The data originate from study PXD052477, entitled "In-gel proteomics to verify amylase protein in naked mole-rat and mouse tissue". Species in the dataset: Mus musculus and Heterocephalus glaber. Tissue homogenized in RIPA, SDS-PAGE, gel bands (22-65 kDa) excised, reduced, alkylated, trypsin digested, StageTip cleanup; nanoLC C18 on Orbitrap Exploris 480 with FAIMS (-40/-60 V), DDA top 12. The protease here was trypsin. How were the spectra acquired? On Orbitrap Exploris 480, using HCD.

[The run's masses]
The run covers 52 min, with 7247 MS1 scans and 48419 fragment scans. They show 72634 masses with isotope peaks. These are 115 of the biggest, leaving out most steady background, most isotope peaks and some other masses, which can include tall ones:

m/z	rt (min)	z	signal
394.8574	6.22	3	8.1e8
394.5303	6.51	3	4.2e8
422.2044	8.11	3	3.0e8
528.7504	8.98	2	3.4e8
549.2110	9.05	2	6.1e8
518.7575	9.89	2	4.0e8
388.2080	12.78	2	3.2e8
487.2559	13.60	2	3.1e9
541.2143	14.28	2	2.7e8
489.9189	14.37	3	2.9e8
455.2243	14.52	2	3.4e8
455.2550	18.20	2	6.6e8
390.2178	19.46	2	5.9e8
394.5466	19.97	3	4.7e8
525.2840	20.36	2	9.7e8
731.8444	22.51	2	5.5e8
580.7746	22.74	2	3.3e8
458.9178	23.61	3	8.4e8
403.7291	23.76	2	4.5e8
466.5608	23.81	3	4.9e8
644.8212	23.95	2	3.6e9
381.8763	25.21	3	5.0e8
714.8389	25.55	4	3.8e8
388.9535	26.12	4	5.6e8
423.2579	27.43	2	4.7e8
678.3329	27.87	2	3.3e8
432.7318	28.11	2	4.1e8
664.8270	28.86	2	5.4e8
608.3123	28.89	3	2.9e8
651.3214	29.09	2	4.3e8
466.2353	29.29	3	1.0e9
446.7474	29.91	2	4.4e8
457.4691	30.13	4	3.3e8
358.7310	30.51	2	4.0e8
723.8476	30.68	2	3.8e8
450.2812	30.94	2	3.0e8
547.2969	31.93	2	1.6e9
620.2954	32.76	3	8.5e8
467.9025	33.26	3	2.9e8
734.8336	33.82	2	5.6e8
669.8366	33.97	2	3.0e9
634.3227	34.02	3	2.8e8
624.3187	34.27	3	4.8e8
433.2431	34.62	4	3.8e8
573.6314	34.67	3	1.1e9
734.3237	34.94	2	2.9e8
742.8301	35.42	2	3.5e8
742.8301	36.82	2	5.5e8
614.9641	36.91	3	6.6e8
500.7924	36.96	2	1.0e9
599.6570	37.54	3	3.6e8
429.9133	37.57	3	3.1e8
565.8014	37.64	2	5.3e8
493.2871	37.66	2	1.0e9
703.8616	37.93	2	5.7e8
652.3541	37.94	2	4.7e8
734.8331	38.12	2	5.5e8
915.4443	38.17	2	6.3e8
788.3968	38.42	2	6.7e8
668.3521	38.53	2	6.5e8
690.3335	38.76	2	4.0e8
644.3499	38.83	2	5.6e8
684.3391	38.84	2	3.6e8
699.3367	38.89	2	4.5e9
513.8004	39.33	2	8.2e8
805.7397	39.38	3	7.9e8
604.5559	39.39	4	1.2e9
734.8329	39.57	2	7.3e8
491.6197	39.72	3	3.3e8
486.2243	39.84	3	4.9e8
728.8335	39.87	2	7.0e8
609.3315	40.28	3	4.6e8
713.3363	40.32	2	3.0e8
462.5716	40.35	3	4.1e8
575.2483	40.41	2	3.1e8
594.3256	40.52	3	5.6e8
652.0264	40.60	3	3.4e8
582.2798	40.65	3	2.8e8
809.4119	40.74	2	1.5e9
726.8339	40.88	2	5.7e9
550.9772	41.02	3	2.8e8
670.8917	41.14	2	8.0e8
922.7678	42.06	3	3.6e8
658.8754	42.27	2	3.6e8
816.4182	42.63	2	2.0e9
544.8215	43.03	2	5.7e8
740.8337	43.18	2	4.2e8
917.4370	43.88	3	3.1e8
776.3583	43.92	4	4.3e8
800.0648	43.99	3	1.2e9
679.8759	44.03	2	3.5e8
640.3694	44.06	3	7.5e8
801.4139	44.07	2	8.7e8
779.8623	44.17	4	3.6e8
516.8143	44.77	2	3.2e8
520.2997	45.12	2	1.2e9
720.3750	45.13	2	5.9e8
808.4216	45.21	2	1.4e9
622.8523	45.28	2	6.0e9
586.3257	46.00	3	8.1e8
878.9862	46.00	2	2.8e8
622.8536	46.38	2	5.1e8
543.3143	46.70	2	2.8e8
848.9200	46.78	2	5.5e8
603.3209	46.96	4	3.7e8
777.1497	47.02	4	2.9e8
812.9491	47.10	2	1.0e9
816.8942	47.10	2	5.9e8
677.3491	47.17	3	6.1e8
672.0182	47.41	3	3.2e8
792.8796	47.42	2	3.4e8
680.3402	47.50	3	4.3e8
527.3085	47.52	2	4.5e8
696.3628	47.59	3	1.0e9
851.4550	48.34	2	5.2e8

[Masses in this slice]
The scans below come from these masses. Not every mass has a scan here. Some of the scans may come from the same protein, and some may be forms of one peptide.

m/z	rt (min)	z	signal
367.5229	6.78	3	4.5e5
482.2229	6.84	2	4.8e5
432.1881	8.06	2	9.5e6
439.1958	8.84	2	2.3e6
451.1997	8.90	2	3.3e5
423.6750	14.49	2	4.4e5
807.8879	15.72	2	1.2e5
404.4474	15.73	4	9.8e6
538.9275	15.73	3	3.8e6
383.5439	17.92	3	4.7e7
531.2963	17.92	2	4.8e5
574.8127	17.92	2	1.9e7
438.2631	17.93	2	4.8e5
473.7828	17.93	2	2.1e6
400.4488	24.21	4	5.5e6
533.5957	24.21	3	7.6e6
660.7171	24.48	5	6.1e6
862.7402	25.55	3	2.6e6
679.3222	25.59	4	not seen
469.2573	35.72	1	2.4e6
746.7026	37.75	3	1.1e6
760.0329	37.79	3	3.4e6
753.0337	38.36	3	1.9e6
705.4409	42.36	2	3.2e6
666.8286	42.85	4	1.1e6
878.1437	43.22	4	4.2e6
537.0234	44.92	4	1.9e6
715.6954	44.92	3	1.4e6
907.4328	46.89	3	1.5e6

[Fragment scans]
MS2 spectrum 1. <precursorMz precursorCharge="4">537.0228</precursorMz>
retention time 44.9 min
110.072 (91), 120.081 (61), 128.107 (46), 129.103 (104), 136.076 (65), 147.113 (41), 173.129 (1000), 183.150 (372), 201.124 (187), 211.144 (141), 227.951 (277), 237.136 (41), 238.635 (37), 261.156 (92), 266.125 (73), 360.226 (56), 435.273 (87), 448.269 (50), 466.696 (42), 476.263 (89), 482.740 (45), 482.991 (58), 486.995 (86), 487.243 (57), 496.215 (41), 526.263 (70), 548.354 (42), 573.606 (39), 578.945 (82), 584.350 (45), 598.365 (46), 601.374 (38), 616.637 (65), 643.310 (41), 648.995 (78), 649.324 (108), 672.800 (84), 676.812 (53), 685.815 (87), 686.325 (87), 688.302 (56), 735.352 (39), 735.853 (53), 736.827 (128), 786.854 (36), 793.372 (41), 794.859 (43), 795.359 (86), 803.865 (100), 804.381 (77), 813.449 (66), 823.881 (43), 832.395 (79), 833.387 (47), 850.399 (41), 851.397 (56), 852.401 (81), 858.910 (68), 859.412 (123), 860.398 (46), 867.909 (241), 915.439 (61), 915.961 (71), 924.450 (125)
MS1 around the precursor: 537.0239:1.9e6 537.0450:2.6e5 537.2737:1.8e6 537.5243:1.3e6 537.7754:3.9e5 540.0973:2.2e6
Proposed peptides: {"TVPLAGHVGFDSLPDQLVNK with a calcium ion in place of two protons (+37.947 Da); the site is not settled": "very likely"}
Fragment matches: Imm-H = 110.072 | Imm-F = 120.081 | y1-H2O = 129.103 | y1 = 147.113 | a2 = 173.129 | internal-PL-CO = 183.150 | b2 = 201.124 | internal-PL = 211.144 | internal-HV = 237.136 | y2 = 261.156 | internal-AGH = 266.125 | y3 = 360.226 | internal-PLAGH = 476.263 | y8++ = 482.740 | y18++++ = 486.995 | y18++++ 13C = 487.243 | y9++ = 526.263 | y16+++ = 578.945 | y5-NH3 = 584.350 | y5 = 601.374 | y17+++ = 616.637 | y18+++ = 648.995 | y18+++ 13C = 649.324 | y12-H2O++ = 676.812 | y12++ = 685.815 | y13++ = 735.352 | y13++ 13C = 735.853 | y14-NH3++ = 795.359 | y15-NH3++ = 823.881 | y15++ = 832.395 | y7-H2O = 833.387 | y7 = 851.397 | y16-H2O++ = 858.910 | y16-NH3++ = 859.412 | y16++ = 867.909 | y17-H2O++ = 915.439 | y17++ = 924.450

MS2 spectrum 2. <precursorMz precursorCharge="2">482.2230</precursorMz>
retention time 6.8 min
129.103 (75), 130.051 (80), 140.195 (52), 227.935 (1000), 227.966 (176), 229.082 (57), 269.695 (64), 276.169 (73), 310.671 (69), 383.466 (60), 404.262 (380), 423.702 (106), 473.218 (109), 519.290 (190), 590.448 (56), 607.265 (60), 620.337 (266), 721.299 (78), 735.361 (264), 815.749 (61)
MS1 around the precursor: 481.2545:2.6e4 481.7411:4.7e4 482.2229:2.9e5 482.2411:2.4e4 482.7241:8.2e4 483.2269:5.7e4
Proposed peptides: {"(ac)-GEDTDTRK": "near certain"}
Fragment matches: y1-H2O = 129.103 | b2 = 229.082 | y5++ = 310.671 | y3 = 404.262 | y7-H2O++ = 423.702 | prec-H2O++ = 473.218 | y4 = 519.290 | y5 = 620.337 | y6 = 735.361

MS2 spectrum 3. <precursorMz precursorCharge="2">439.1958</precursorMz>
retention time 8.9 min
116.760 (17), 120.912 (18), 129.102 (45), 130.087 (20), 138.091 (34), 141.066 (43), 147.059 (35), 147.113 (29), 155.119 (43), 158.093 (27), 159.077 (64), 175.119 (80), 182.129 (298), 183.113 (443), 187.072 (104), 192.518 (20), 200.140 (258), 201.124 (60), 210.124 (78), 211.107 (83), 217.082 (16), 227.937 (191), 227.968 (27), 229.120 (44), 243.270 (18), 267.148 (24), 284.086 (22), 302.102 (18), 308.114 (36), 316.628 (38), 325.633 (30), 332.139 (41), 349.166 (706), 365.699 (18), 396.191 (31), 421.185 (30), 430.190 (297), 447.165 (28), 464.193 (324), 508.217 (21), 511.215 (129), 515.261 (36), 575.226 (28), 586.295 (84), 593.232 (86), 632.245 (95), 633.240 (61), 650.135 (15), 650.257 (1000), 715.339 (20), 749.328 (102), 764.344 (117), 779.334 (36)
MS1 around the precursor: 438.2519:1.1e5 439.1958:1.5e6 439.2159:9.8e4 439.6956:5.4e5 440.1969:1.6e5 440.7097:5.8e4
Proposed peptides: {"QVGEDC(pam)R": "very likely"}
Fragment matches: y1-NH3 = 158.093 | internal-GE-CO = 159.077 | y1 = 175.119 | internal-GE = 187.072 | a2 = 200.140 | b2-H2O = 210.124 | b2-NH3 = 211.107 | b3-H2O = 267.148 | y5-H2O++ = 316.628 | y5++ = 325.633 | y2-NH3 = 332.139 | y2 = 349.166 | b4-H2O = 396.191 | prec-H2O++ = 430.190 | y3-NH3 = 447.165 | y3 = 464.193 | b5-H2O = 511.215 | y4-H2O = 575.226 | y4 = 593.232 | y5-H2O = 632.245 | y5 = 650.257 | y6 = 749.328

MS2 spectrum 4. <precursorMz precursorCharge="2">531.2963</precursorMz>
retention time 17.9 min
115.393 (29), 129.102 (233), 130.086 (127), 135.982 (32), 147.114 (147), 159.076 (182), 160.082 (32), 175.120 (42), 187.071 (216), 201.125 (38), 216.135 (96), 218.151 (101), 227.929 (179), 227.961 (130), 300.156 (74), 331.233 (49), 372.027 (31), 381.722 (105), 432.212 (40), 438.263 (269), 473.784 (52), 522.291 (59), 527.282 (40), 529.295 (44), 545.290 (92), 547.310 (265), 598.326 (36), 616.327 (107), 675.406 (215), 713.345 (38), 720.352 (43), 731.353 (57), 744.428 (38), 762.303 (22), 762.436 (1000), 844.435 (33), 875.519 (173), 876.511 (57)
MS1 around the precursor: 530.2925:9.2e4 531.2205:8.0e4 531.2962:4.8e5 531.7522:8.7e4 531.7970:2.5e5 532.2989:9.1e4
Proposed peptides: {"DAISKSELAK": "near certain"}
Fragment matches: y1-H2O = 129.102 | y1-NH3 = 130.086 | y1 = 147.114 | a2 = 159.076 | b2 = 187.071 | y2-NH3 = 201.125 | internal-SK = 216.135 | y2 = 218.151 | b3 = 300.156 | y3 = 331.233 | y7++ = 381.722 | internal-SKSE = 432.212 | y8++ = 438.263 | y9++ = 473.784 | prec-H2O++ = 522.291 | y5-H2O = 529.295 | y5 = 547.310 | y6 = 675.406 | b7-H2O = 713.345 | b7 = 731.353 | y7-H2O = 744.428 | y7 = 762.436 | b8 = 844.435 | y8 = 875.519

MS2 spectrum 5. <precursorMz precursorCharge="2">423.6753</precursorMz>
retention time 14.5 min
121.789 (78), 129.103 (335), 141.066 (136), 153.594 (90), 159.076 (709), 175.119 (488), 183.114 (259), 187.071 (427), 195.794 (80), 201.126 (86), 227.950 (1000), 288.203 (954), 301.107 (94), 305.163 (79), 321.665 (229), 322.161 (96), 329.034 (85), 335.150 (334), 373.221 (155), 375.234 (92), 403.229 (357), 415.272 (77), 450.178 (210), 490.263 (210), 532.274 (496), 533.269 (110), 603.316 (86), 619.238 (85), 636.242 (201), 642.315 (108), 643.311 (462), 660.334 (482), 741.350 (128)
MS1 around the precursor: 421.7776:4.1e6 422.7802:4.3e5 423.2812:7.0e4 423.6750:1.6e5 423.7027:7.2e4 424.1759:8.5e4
Proposed peptides: {"(pyro)-QVGEDC(cam)R": "near certain"}
Fragment matches: y1 = 175.119 | a2 = 183.114 | y2 = 335.150 | y3 = 450.178 | y5 = 636.242

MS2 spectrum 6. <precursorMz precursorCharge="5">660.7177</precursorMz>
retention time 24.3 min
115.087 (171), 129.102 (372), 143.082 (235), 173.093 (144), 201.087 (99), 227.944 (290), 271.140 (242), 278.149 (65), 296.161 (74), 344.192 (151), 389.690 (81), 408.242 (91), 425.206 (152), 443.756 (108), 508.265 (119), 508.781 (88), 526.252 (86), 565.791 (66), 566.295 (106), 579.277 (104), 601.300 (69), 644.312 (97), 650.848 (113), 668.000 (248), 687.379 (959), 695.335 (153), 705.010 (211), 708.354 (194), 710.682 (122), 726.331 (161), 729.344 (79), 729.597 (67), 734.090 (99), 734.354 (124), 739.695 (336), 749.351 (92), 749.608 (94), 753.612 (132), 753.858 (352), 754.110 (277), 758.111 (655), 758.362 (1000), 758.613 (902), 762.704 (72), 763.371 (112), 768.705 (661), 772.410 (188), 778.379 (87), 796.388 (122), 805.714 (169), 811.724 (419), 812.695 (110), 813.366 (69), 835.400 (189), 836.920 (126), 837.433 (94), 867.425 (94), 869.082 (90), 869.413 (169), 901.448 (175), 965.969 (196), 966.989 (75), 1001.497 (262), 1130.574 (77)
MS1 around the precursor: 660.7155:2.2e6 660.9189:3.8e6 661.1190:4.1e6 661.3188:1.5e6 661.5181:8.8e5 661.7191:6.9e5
Proposed peptides: {"AAQPPTETAESSQAEEEKDAVDEAKPKESAR": "near certain"}
Fragment matches: a2 = 115.087 | b2 = 143.082 | internal-TA = 173.093 | internal-AE = 201.087 | b3 = 271.140 | internal-PPT-H2O = 278.149 | internal-PPT = 296.161 | y6++ = 344.192 | y7++ = 408.242 | internal-PPTE = 425.206 | y8++ = 443.756 | internal-PPTET = 526.252 | y10++ = 565.791 | b6 = 566.295 | y16+++ = 601.300 | y17+++ = 644.312 | y12++ = 650.848 | y18+++ = 668.000 | y6 = 687.379 | b7 = 695.335 | y13++ = 708.354 | y19+++ = 710.682 | y20+++ = 739.695 | y21+++ = 768.705 | y14++ = 772.410 | b8-H2O = 778.379 | b8 = 796.388 | y22+++ = 811.724 | y23+++ = 835.400 | y15++ = 836.920 | b9 = 867.425 | y24+++ = 869.082 | y24+++ 13C = 869.413 | y16++ = 901.448 | y17++ = 965.969 | y18++ = 1001.497 | y10 = 1130.574

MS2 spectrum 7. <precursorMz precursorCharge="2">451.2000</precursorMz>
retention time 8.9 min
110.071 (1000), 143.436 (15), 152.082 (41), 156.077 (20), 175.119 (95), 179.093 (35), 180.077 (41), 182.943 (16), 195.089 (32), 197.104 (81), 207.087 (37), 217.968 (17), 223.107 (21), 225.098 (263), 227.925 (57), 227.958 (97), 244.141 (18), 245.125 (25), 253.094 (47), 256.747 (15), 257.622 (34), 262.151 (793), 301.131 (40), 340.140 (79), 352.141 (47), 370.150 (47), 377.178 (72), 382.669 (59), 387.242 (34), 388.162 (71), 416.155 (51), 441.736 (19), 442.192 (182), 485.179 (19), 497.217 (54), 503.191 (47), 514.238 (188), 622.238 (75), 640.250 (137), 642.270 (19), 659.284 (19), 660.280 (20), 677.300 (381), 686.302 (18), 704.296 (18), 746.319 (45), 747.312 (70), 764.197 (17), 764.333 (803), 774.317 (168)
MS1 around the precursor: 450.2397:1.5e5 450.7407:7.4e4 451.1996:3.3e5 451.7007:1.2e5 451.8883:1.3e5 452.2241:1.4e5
Proposed peptides: {"HSYHDSR": "near certain"}
Fragment matches: Imm-H = 110.071 | y1 = 175.119 | a2 = 197.104 | b2-H2O = 207.087 | b2 = 225.098 | y2-H2O = 244.141 | y2-NH3 = 245.125 | internal-HD = 253.094 | y4++ = 257.622 | y2 = 262.151 | internal-YH = 301.131 | b3-H2O = 370.150 | y3 = 377.178 | y6++ = 382.669 | b3 = 388.162 | internal-YHD = 416.155 | prec-H2O++ = 442.192 | internal-SYHD = 503.191 | y4 = 514.238 | b5-H2O = 622.238 | b5 = 640.250 | y5-H2O = 659.284 | y5-NH3 = 660.280 | y5 = 677.300 | y6-H2O = 746.319 | y6-NH3 = 747.312 | y6 = 764.333

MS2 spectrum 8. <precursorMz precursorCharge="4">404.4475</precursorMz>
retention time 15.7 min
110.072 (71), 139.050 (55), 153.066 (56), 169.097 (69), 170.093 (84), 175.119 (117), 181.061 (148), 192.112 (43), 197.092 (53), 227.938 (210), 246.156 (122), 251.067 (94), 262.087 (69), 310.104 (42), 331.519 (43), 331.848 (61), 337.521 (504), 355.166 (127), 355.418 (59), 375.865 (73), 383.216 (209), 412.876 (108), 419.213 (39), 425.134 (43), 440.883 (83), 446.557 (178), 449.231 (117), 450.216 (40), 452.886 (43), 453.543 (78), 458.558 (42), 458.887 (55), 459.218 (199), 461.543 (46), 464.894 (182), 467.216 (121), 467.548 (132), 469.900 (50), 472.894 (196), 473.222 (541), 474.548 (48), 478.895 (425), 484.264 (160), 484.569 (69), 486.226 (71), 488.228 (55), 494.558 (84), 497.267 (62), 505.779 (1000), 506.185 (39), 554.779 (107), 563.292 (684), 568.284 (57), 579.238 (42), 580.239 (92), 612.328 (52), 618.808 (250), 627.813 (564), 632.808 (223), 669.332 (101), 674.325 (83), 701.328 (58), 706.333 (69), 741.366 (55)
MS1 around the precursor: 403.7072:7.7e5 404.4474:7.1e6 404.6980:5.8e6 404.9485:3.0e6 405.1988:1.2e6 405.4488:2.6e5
Proposed peptides: {"VNM(ox)EDLREQTHAR": "near certain"}
Fragment matches: Imm-H = 110.072 | y1 = 175.119 | y3++ = 192.112 | b2-NH3 = 197.092 | y2 = 246.156 | internal-NM(ox) = 262.087 | y8+++ = 337.521 | y9+++ = 375.865 | y3 = 383.216 | y7++ = 449.231 | y4 = 484.264 | y8-NH3++ = 497.267 | y8++ = 505.779 | y9-NH3++ = 554.779 | y9++ = 563.292 | y5 = 612.328 | y10-H2O++ = 618.808 | y10++ = 627.813 | y11-CH4SO++ = 669.332 | y11++ = 701.328 | y6 = 741.366

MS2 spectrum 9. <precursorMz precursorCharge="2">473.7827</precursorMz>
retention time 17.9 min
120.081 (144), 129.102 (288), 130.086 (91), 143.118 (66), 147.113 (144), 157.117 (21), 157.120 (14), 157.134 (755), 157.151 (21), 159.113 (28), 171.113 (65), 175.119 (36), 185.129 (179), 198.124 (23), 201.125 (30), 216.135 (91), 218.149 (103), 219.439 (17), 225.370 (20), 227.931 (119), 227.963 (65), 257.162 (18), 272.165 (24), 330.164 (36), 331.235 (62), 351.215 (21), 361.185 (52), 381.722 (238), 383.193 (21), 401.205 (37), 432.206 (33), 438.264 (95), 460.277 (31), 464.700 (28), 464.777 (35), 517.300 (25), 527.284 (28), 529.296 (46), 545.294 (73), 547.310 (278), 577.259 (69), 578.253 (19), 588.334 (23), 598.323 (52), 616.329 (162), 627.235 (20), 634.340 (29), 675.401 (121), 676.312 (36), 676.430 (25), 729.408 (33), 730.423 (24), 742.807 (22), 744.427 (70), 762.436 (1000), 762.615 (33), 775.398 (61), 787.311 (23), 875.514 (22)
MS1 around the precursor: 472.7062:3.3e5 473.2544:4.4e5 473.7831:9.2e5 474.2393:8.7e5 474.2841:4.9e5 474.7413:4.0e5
Compared with scan 4, this peptide measures about 115.03 Da lighter. The two peak together, so the shorter may have broken off the longer in the ion source. Shared peaks include that scan's y2, y3, y5, y6, y7, y7++, y8 and y8++. Moved by the same mass: that scan's b3 to 185.129 (b2 here), b7 to 616.329 (b6 here), b8 to 729.408 (b7 here).
Proposed peptides: {"AISKSELAK": "near certain"}
Fragment matches: y1-H2O = 129.102 | y1-NH3 = 130.086 | y1 = 147.113 | a2 = 157.134 | b2 = 185.129 | internal-SK-H2O = 198.124 | y2-NH3 = 201.125 | internal-SK = 216.135 | y2 = 218.149 | b3 = 272.165 | internal-SEL = 330.164 | y3 = 331.235 | y7++ = 381.722 | internal-SELA = 401.205 | internal-SKSE = 432.206 | y8++ = 438.264 | y4 = 460.277 | prec-H2O++ = 464.777 | y5-H2O = 529.296 | y5 = 547.310 | a6 = 588.334 | b6-H2O = 598.323 | b6 = 616.329 | y6 = 675.401 | b7 = 729.408 | y7-H2O = 744.427 | y7 = 762.436 | y8 = 875.514

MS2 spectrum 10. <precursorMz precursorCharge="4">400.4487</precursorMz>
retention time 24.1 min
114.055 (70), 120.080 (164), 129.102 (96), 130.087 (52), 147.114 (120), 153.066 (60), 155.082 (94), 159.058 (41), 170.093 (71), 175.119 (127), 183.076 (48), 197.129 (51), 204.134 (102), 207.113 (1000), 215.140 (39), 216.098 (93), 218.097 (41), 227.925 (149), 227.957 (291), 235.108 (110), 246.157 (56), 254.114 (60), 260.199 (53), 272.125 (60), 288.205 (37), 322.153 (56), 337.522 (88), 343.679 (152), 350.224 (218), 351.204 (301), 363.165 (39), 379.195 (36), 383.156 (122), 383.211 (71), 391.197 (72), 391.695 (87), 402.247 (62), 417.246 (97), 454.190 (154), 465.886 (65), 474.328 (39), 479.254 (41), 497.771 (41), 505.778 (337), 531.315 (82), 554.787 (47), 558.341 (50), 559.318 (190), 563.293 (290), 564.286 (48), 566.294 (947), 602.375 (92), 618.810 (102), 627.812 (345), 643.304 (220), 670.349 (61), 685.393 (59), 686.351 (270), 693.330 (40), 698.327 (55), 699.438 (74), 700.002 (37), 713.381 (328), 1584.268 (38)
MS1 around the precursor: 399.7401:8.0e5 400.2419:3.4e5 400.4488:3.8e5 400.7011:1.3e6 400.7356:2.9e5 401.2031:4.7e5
Compared with scan 8, the neutral mass is about 16.00 Da lighter. The peaks in common include scan 8's y1, y2, y3, y8++, y8+++, y9++ and y10++. Moved by the same mass, divided by the ion's charge: that scan's y11++ to 693.330.
Proposed peptides: {"VNMEDLREQTHAR": "near certain"}
Fragment matches: y1 = 175.119 | y2 = 246.157 | y8+++ = 337.522 | y3 = 383.211 | y8++ = 505.778 | y9-NH3++ = 554.787 | y9++ = 563.293 | y10-H2O++ = 618.810 | y10++ = 627.812 | y11++ = 693.330

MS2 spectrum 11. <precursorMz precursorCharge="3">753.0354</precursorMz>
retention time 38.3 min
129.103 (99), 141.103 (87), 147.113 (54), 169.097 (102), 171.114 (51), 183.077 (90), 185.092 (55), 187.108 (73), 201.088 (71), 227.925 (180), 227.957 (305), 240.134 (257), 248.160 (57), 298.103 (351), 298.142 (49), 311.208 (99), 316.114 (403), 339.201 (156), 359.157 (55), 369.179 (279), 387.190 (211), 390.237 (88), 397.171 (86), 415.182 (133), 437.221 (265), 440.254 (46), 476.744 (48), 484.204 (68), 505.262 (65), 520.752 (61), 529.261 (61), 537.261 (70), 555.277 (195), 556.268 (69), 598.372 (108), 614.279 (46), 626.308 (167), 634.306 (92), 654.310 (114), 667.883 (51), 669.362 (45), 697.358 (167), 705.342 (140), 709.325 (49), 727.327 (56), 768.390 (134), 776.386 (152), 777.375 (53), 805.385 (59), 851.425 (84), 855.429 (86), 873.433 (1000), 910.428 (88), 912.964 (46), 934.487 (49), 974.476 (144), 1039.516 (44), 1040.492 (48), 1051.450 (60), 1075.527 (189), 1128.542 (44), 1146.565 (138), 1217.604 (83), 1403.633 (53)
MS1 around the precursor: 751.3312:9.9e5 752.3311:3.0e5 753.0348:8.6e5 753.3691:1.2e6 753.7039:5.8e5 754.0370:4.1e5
Proposed peptides: {"Q(deam)ADVPAAVTDAAATTPAAEDAATK": "near certain"}
Fragment matches: y1-H2O = 129.103 | internal-PA-CO = 141.103 | y1 = 147.113 | internal-PA = 169.097 | internal-AV = 171.114 | b2-H2O = 183.077 | y4-NH3++ = 187.108 | b2 = 201.088 | internal-PAA = 240.134 | y2 = 248.160 | b3-H2O = 298.103 | b3 = 316.114 | internal-VPAA = 339.201 | internal-TDAA = 359.157 | internal-PAAE = 369.179 | a4 = 387.190 | y4 = 390.237 | b4-H2O = 397.171 | b4 = 415.182 | y9++ = 437.221 | internal-PAAVT = 440.254 | internal-PAAED = 484.204 | y5 = 505.262 | y11-H2O++ = 529.261 | internal-PAAVTD = 555.277 | y6 = 634.306 | b7 = 654.310 | y7 = 705.342 | y8 = 776.386 | y9-H2O = 855.429 | y9 = 873.433 | y20-H2O++ = 912.964 | y10 = 974.476 | b11 = 1040.492 | y11 = 1075.527 | y12 = 1146.565 | y13 = 1217.604

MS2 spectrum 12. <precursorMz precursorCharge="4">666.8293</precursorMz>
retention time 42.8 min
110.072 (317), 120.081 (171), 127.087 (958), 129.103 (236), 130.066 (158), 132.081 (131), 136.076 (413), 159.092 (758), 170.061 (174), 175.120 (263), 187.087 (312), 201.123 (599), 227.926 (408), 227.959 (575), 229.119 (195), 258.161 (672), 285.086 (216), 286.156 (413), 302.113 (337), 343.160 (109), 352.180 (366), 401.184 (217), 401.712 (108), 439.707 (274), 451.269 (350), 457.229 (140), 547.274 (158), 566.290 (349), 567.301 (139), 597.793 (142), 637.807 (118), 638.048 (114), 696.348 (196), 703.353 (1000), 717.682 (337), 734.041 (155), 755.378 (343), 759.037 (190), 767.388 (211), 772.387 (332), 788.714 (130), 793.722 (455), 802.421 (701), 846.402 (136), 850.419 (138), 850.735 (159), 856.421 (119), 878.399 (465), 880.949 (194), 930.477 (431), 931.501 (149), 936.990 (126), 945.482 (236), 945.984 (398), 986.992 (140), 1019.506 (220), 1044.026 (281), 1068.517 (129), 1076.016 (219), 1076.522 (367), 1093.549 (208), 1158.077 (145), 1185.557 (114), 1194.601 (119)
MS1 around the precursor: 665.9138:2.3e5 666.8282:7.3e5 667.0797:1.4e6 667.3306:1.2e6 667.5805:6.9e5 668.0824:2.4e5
Proposed peptides: {"VWDLNM(ox)EARPIETYQVHDYLR": "near certain"}
Fragment matches: Imm-H = 110.072 | Imm-Y = 136.076 | Imm-W = 159.092 | y1 = 175.120 | internal-DL-CO = 201.123 | internal-DL = 229.119 | a2 = 258.161 | b2 = 286.156 | internal-WD = 302.113 | internal-DLN = 343.160 | y5++ = 352.180 | b3 = 401.184 | y6++ = 401.712 | y3 = 451.269 | y7-NH3++ = 457.229 | y8++ = 547.274 | y4 = 566.290 | y9++ = 597.793 | y5 = 703.353 | y17+++ = 717.682 | y18+++ = 755.378 | y12++ = 767.388 | y19+++ = 793.722 | y6 = 802.421 | y14++ = 880.949 | y7 = 930.477 | y15++ = 945.482 | y15++ 13C = 945.984 | y17-CH4SO++ = 1044.026 | y17++ = 1076.016 | y8-NH3 = 1076.522 | y8 = 1093.549 | y9 = 1194.601

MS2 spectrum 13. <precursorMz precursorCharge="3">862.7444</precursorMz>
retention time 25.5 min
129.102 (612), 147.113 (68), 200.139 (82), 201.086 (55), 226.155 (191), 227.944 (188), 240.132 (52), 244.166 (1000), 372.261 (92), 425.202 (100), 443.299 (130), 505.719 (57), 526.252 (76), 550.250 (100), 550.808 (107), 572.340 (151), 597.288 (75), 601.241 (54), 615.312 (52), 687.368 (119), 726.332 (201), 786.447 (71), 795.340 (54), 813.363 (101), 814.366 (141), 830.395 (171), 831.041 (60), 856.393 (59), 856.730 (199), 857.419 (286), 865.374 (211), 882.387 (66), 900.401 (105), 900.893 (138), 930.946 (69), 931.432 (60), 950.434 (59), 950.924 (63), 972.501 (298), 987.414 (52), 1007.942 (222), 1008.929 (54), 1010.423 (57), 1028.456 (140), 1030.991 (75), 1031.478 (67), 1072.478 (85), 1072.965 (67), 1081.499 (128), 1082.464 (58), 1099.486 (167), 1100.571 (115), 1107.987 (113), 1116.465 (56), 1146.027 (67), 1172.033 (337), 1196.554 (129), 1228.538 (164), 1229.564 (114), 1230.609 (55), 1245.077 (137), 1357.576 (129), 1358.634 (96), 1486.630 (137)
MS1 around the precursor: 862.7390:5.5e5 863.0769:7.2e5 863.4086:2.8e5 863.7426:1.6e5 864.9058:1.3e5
Proposed peptides: {"PPTETAESSQAEEEKDAVDEAKPK": "near certain"}
Fragment matches: y1-H2O = 129.102 | y1 = 147.113 | internal-AK = 200.139 | internal-AE = 201.086 | y2-H2O = 226.155 | y2 = 244.166 | y3 = 372.261 | b4 = 425.202 | y4 = 443.299 | b5 = 526.252 | y10++ = 550.808 | y5 = 572.340 | b6 = 597.288 | y6 = 687.368 | b7 = 726.332 | y7 = 786.447 | b8 = 813.363 | y23+++ = 830.395 | prec-H2O+++ = 856.730 | b16++ = 865.374 | b9-H2O = 882.387 | b9 = 900.401 | b17++ = 900.893 | y17++ = 930.946 | b18++ = 950.434 | y9 = 972.501 | b19++ = 1007.942 | b10 = 1028.456 | y19++ = 1030.991 | y20++ = 1081.499 | b11-NH3 = 1082.464 | b11 = 1099.486 | b21++ = 1107.987 | y21++ = 1146.027 | b22++ = 1172.033 | y22++ = 1196.554 | b12 = 1228.538 | y23++ = 1245.077 | b13 = 1357.576 | b14 = 1486.630

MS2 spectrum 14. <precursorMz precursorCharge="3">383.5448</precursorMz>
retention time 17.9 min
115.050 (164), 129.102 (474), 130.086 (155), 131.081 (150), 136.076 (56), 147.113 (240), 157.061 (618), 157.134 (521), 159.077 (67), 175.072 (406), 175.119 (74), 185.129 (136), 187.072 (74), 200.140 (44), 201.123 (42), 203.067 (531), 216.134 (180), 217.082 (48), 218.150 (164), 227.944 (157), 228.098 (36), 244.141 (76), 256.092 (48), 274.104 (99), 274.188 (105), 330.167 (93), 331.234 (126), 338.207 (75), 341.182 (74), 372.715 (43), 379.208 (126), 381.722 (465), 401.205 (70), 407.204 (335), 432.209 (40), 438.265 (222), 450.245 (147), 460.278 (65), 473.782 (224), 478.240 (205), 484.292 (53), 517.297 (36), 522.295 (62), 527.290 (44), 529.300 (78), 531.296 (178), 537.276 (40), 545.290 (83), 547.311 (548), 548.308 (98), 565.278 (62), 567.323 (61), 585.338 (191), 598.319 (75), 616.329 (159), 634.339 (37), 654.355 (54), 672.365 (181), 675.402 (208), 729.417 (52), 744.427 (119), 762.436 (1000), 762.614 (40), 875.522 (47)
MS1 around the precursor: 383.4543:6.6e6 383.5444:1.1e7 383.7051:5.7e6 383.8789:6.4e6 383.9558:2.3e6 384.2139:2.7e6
Relative to scan 4, the neutral mass is about 87.03 Da heavier. The two peak together, so the shorter may have broken off the longer in the ion source. Shared peaks include scan 4's y3, y5, y6, y7, y7++, y8, y8++ and y9++. Shifted by that mass: scan 4's b2 to 274.104 (b3 here).
Proposed peptides: {"SDAISKSELAK": "near certain"}
Fragment matches: y1-H2O = 129.102 | y1-NH3 = 130.086 | y1 = 147.113 | internal-AI-CO = 157.134 | internal-DA-CO = 159.077 | a2 = 175.072 | internal-AI = 185.129 | internal-DA = 187.072 | y2-H2O = 200.140 | y2-NH3 = 201.123 | b2 = 203.067 | internal-SK = 216.134 | internal-SE = 217.082 | y2 = 218.150 | b3-H2O = 256.092 | b3 = 274.104 | internal-SEL = 330.167 | y3 = 331.234 | y6++ = 338.207 | y7-H2O++ = 372.715 | y7++ = 381.722 | internal-SELA = 401.205 | internal-SKSE = 432.209 | y8++ = 438.265 | y4 = 460.278 | y9++ = 473.782 | y10-H2O++ = 522.295 | y5-H2O = 529.300 | y10++ = 531.296 | y5 = 547.311 | y6 = 675.402 | y7-H2O = 744.427 | y7 = 762.436 | y8 = 875.522

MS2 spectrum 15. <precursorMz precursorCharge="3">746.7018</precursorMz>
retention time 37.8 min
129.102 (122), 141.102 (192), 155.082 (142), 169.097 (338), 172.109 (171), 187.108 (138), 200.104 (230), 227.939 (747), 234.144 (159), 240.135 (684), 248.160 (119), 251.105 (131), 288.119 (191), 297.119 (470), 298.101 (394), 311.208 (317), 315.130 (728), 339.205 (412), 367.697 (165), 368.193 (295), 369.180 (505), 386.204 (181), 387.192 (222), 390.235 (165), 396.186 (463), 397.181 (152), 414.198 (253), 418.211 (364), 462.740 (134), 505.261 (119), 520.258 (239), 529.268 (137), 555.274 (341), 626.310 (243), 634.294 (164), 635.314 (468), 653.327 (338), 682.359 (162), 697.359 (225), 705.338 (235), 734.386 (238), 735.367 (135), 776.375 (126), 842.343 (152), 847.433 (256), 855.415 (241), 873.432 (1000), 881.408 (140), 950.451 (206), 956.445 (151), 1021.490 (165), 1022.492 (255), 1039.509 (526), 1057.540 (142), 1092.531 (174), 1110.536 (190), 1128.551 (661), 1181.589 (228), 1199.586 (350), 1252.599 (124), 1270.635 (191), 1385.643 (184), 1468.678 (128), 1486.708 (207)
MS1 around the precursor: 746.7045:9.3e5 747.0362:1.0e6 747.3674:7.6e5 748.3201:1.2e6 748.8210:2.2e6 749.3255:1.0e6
Proposed peptides: {"QADVPAAVTDAAAT(-h2o)TPAAEDAATK": "toss-up", "QADVPAAVTDAAATT(-h2o)PAAEDAATK": "toss-up"}
These differ only in where the modification sits.
Fragment matches for the leading candidate: y1-H2O = 129.102 | internal-PA-CO = 141.102 | internal-AT(-h2o) = 155.082 | internal-PA = 169.097 | a2 = 172.109 | y4-NH3++ = 187.108 | b2 = 200.104 | internal-PAA = 240.135 | y2 = 248.160 | internal-TDA = 288.119 | b3-H2O = 297.119 | b3-NH3 = 298.101 | b3 = 315.130 | internal-VPAA = 339.205 | internal-PAAE = 369.180 | a4 = 386.204 | y4 = 390.235 | b4-H2O = 396.186 | b4 = 414.198 | y5 = 505.261 | y11-H2O++ = 520.258 | y11++ = 529.268 | internal-PAAVTD = 555.274 | y6 = 634.294 | b7-H2O = 635.314 | b7 = 653.327 | y7 = 705.338 | b8-H2O = 734.386 | b8-NH3 = 735.367 | y8 = 776.375 | y9-H2O = 855.415 | y9 = 873.432 | b10-H2O = 950.451 | b11-H2O = 1021.490 | b11-NH3 = 1022.492 | b11 = 1039.509 | b12-H2O = 1092.531 | b12 = 1110.536 | y12 = 1128.551 | b13 = 1181.589 | y13 = 1199.586 | y14-H2O = 1252.599 | y14 = 1270.635 | y15 = 1385.643 | y16-H2O = 1468.678 | y16 = 1486.708

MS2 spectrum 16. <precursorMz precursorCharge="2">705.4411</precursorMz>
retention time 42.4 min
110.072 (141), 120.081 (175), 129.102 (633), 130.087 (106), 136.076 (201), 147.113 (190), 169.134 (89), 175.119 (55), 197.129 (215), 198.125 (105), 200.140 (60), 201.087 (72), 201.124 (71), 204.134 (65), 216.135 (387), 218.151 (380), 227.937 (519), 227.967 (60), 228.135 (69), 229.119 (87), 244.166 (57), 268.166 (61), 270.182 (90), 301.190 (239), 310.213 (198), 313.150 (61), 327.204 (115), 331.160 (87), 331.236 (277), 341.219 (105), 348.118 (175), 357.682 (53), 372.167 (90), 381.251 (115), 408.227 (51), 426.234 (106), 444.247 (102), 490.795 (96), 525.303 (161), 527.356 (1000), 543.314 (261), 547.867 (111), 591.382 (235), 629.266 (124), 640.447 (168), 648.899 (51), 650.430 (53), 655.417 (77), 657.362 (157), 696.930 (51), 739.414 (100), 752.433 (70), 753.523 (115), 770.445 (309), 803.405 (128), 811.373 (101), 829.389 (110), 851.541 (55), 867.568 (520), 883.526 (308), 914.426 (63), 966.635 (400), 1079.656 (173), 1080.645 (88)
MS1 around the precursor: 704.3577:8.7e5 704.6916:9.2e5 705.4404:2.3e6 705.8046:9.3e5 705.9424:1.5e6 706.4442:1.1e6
Proposed peptides: {"LDSKVNIIPVIAK": "near certain"}
Fragment matches: y1-H2O = 129.102 | y1-NH3 = 130.087 | y1 = 147.113 | internal-PV-CO = 169.134 | internal-PV = 197.129 | internal-SK-H2O = 198.125 | y2-H2O = 200.140 | a2 = 201.124 | internal-SK = 216.135 | y2 = 218.151 | internal-NI = 228.135 | b2 = 229.119 | internal-IPV = 310.213 | internal-DSK-H2O = 313.150 | internal-VNI = 327.204 | internal-DSK = 331.160 | y3 = 331.236 | internal-NII = 341.219 | internal-PVIA = 381.251 | b4-H2O = 426.234 | b4 = 444.247 | b9++ = 490.795 | b5-H2O = 525.303 | y5 = 527.356 | b5 = 543.314 | y10++ = 547.867 | y11++ = 591.382 | y6 = 640.447 | y12++ = 648.899 | b6 = 657.362 | prec-NH3++ = 696.930 | b7-H2O = 752.433 | y7 = 753.523 | b7 = 770.445 | y8 = 867.568 | b8 = 883.526 | y9 = 966.635 | b10 = 1079.656

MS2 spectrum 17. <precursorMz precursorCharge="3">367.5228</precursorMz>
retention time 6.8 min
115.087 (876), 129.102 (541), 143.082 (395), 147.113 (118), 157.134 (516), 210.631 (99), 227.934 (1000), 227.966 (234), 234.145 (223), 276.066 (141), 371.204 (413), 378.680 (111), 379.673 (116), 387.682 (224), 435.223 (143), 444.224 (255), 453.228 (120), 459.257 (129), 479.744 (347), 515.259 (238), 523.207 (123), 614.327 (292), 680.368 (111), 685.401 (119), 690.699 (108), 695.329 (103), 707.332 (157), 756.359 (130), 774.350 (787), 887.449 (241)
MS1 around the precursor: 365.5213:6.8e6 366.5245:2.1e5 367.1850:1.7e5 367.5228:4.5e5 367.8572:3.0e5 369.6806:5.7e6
Proposed peptides: {"AAALC(cam)DKHSK": "near certain"}
Fragment matches: a2 = 115.087 | y1-H2O = 129.102 | b2 = 143.082 | y1 = 147.113 | y2 = 234.145 | internal-C(cam)D = 276.066 | y3 = 371.204 | y6-H2O++ = 378.680 | y6++ = 387.682 | y7-H2O++ = 435.223 | y7++ = 444.224 | y8++ = 479.744 | y9++ = 515.259 | y5 = 614.327 | y6 = 774.350 | y7 = 887.449

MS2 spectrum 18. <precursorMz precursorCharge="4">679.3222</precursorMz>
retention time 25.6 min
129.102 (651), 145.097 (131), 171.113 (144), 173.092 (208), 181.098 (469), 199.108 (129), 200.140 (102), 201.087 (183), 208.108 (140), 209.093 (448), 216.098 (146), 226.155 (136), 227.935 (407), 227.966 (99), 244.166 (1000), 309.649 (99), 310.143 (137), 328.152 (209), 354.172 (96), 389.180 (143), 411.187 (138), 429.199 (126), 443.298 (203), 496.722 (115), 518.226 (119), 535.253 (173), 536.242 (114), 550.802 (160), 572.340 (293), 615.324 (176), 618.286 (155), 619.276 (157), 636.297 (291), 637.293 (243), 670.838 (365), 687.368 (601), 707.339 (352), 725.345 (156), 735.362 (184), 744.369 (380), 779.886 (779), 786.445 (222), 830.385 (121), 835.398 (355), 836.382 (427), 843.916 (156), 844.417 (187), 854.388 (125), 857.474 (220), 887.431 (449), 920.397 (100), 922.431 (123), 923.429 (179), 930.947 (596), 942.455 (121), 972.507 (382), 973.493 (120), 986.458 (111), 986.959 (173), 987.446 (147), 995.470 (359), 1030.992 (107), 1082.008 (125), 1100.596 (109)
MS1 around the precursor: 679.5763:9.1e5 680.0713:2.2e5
Against scan 13, this peptide measures about 128.05 Da heavier. The peaks in common include that scan's y5, y6, y7, y9, y10++, y17++, y19++ and y23+++. Moved by the same mass: scan 13's b6 to 725.345 (b7 here), b7 to 854.388 (b8 here).
Proposed peptides: {"QPPTETAESSQAEEEKDAVDEAKPK": "near certain"}
Fragment matches: y1-H2O = 129.102 | internal-TA-CO = 145.097 | internal-AV = 171.113 | internal-TA = 173.092 | internal-PT-H2O = 181.098 | internal-PT = 199.108 | internal-AK = 200.140 | internal-AE = 201.087 | b2-H2O = 208.108 | b2-NH3 = 209.093 | internal-SQ = 216.098 | y2-H2O = 226.155 | y2 = 244.166 | internal-PTE-H2O = 310.143 | internal-PTE = 328.152 | internal-PTET = 429.199 | y4 = 443.298 | b5-H2O = 535.253 | b5-NH3 = 536.242 | y10++ = 550.802 | y5 = 572.340 | y11++ = 615.324 | b6-H2O = 636.297 | b6-NH3 = 637.293 | y12-H2O++ = 670.838 | y6 = 687.368 | b7-H2O = 707.339 | b7 = 725.345 | y13-H2O++ = 735.362 | y13++ = 744.369 | y14++ = 779.886 | y7 = 786.445 | y23+++ = 830.385 | y15-NH3++ = 835.398 | b8-H2O = 836.382 | y15++ = 843.916 | y15++ 13C = 844.417 | b8 = 854.388 | y8 = 857.474 | y16++ = 887.431 | b17-H2O++ = 920.397 | y17-NH3++ = 922.431 | y17++ = 930.947 | y9 = 972.507 | y18-H2O++ = 986.458 | y18-NH3++ = 986.959 | y18++ = 995.470 | y19++ = 1030.992 | y10 = 1100.596

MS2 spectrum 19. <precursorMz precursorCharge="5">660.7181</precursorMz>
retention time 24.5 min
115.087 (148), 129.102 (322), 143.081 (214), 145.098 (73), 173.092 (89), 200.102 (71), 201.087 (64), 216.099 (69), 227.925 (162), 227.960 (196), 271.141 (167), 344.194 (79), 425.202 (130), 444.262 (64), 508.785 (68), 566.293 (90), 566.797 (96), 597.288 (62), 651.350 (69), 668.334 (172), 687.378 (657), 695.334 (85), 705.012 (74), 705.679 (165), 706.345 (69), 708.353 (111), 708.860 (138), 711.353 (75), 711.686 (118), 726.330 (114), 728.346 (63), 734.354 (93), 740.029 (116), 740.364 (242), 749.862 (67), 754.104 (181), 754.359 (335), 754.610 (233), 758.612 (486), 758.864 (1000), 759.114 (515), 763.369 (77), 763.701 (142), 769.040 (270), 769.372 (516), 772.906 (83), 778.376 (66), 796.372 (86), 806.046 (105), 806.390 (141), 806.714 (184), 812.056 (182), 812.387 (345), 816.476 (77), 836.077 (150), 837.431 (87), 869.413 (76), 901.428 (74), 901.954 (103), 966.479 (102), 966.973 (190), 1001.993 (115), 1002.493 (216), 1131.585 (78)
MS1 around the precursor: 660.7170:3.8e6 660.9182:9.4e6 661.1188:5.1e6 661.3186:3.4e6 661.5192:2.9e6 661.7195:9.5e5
The same precursor as scan 6 and at about the same time. Recurring here: scan 6's b2, b3, b6, b7, b8, y6, y6++ and y13++.
Proposed peptides: {"AAQPPTETAESSQAEEEKDAVDEAKPKESAR": "toss-up"}
Fragment matches: a2 = 115.087 | b2 = 143.081 | b3 = 271.141 | y6++ = 344.194 | b6 = 566.293 | y6 = 687.378 | b7 = 695.334 | y13++ = 708.353 | y13++ 13C = 708.860 | b8-H2O = 778.376 | b8 = 796.372

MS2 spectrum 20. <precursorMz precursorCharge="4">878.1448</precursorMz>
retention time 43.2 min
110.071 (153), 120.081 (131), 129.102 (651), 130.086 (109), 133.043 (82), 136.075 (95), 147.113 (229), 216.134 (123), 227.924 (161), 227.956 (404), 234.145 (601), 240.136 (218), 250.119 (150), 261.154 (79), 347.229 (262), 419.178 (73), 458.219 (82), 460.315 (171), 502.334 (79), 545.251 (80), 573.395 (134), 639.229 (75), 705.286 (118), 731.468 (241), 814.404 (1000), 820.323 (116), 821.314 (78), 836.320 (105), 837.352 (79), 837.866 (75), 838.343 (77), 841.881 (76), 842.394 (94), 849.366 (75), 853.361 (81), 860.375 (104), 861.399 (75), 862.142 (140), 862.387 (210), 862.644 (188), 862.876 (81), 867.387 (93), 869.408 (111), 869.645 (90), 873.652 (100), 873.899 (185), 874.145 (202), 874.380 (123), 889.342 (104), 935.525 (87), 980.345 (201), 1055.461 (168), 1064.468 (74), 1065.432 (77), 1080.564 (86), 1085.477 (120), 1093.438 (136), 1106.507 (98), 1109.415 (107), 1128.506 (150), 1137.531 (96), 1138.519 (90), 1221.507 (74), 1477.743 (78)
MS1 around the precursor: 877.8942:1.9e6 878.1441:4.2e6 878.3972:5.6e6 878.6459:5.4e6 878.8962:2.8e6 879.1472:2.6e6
Proposed peptides: none found

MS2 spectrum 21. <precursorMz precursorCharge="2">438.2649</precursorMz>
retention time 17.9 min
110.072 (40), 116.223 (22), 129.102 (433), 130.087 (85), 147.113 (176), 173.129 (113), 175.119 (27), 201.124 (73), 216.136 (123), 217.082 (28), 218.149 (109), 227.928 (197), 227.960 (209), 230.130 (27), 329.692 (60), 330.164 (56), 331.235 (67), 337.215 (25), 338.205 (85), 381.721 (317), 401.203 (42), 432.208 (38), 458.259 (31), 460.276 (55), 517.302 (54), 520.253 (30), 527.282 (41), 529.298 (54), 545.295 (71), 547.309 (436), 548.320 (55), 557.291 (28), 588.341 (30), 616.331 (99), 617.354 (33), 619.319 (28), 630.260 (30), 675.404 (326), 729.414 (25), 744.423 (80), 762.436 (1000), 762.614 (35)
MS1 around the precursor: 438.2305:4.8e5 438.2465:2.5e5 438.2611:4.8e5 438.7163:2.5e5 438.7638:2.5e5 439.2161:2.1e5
Relative to scan 9, the neutral mass is about 71.04 Da lighter. The two peak together, so the shorter may have broken off the longer in the ion source. Recurring here: that scan's y1, y2, y3, y4, y5, y6, y7 and y7++. Moved by the same mass: scan 9's b3 to 201.124 (b2 here), b6 to 545.295 (b5 here).
Proposed peptides: {"ISKSELAK": "near certain"}
Fragment matches: y1-H2O = 129.102 | y1-NH3 = 130.087 | y1 = 147.113 | a2 = 173.129 | b2 = 201.124 | internal-SK = 216.136 | internal-SE = 217.082 | y2 = 218.149 | b6++ = 329.692 | internal-SEL = 330.164 | y3 = 331.235 | y6++ = 338.205 | y7++ = 381.721 | internal-SELA = 401.203 | internal-SKSE = 432.208 | internal-KSEL = 458.259 | y4 = 460.276 | a5 = 517.302 | b5-H2O = 527.282 | y5-H2O = 529.298 | b5 = 545.295 | y5 = 547.309 | y6 = 675.404 | b7 = 729.414 | y7-H2O = 744.423 | y7 = 762.436

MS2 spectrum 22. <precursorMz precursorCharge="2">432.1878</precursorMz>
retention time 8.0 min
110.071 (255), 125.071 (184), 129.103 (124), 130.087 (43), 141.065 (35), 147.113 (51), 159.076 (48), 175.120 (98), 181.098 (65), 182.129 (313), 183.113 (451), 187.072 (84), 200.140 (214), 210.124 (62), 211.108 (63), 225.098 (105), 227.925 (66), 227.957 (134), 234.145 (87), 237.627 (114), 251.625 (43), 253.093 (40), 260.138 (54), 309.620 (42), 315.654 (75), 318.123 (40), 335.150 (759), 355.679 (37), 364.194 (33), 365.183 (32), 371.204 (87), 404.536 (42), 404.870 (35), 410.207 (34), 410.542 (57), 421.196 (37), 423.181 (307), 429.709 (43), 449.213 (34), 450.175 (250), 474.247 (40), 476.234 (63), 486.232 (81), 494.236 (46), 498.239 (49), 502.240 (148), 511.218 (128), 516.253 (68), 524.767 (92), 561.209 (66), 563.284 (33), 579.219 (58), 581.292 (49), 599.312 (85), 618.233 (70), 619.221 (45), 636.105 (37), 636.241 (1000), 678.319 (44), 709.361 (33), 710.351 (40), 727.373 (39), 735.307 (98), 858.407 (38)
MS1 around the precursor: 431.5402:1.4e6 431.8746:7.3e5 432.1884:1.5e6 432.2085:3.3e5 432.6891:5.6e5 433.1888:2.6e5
Compared with scan 3, the neutral mass is about 14.02 Da lighter. Shared peaks include that scan's y1. Shifted by that mass: scan 3's y2 to 335.150, y3 to 450.175, y4 to 579.219, y5 to 636.241, y6 to 735.307.
Proposed peptides: {"QVGEDC(cam)R": "near certain"}
Fragment matches: internal-GE-CO = 159.076 | y1 = 175.120 | internal-GE = 187.072 | a2 = 200.140 | b2-H2O = 210.124 | b2-NH3 = 211.108 | y5-H2O++ = 309.620 | y2-NH3 = 318.123 | y2 = 335.150 | prec-H2O++ = 423.181 | y3 = 450.175 | b5-H2O = 511.218 | y4-H2O = 561.209 | y4 = 579.219 | y5-H2O = 618.233 | y5-NH3 = 619.221 | y5 = 636.241 | y6 = 735.307
Further peaks fit a co-eluting peptide: M(ox)PPSHQLDHSK (3+), giving y1 = 147.113 | y2 = 234.145 | y3 = 371.204 | y4 = 486.232 | y5 = 599.312 | y6 = 727.373

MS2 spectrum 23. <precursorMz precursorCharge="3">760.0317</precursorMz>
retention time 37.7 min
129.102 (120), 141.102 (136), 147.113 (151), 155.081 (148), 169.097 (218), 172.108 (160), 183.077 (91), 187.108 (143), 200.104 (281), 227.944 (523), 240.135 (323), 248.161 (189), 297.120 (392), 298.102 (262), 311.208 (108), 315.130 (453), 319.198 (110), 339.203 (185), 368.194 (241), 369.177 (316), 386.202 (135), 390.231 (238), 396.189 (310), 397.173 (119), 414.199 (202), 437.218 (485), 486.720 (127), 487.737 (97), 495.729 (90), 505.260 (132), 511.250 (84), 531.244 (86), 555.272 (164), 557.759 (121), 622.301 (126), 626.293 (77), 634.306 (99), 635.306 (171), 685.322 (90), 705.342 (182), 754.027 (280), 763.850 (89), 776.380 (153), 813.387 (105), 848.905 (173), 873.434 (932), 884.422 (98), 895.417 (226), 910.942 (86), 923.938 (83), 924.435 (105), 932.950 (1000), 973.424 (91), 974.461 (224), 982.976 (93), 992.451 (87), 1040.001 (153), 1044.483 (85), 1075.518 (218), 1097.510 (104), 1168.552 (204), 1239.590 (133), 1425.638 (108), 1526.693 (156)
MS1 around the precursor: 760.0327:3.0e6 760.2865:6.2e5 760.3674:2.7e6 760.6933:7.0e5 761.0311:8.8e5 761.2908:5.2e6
Proposed peptides: no reliable match

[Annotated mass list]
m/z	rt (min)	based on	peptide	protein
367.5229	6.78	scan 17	AAALC(cam)DKHSK	Ppp2r2c
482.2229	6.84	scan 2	(ac)-GEDTDTRK	Ppp2r2c
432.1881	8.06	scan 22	QVGEDC(cam)R	Septin6
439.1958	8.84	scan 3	QVGEDC(pam)R	Septin6
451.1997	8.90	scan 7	HSYHDSR	Septin6
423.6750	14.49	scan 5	(pyro)-QVGEDC(cam)R	Septin6
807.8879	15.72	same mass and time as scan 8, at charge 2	VNM(ox)EDLREQTHAR	Septin6
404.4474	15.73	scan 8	VNM(ox)EDLREQTHAR	Septin6
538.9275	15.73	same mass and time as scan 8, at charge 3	VNM(ox)EDLREQTHAR	Septin6
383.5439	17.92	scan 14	SDAISKSELAK	Septin6
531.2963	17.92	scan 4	DAISKSELAK	Septin6
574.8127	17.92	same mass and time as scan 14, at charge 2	SDAISKSELAK	Septin6
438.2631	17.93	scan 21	ISKSELAK	Septin6
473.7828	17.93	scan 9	AISKSELAK	Septin6
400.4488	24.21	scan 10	VNMEDLREQTHAR	Septin6
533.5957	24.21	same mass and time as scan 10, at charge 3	VNMEDLREQTHAR	Septin6
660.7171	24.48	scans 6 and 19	AAQPPTETAESSQAEEEKDAVDEAKPKESAR	Gap43
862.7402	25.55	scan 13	PPTETAESSQAEEEKDAVDEAKPK	Gap43
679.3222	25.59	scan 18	QPPTETAESSQAEEEKDAVDEAKPK	Gap43
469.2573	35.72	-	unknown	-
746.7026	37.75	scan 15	QADVPAAVTDAAAT(-h2o)TPAAEDAATK (site uncertain)	Gap43
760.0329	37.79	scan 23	unknown	-
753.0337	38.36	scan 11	Q(deam)ADVPAAVTDAAATTPAAEDAATK	Gap43
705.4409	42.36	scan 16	LDSKVNIIPVIAK	Septin6
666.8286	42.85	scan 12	VWDLNM(ox)EARPIETYQVHDYLR	Ppp2r2c
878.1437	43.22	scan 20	unknown	-
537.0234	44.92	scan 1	TVPLAGHVGFDSLPDQLVNK with a calcium ion in place of two protons (+37.947 Da); the site is not settled	Septin6
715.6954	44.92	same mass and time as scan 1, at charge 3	TVPLAGHVGFDSLPDQLVNK, carrying a calcium ion in place of two protons (+37.947 Da) at an undetermined site	Septin6
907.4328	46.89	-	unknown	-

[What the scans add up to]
- Scans 1, 3, 4, 5, 7, 8, 9, 10, 14, 16, 21 and 22: 9 peptides of Septin-6 (Septin6, Q9R1T4, Mus musculus). These scans cover residues 9-35, 141-147, 173-196 and 281-293 of its 434 residues.
- Scans 2, 12 and 17: 3 peptides of Serine/threonine-protein phosphatase 2A 55 kDa regulatory subunit B gamma isoform (Ppp2r2c, Q8BG02, Mus musculus). These scans cover residues 2-9, 254-263 and 306-326 of its 447 residues.
- Scans 6, 11, 13, 15 and 18: 4 peptides of Neuromodulin (Gap43, P06837, Mus musculus). These scans cover residues 158-212 of its 227 residues. Scan 19 may belong here too.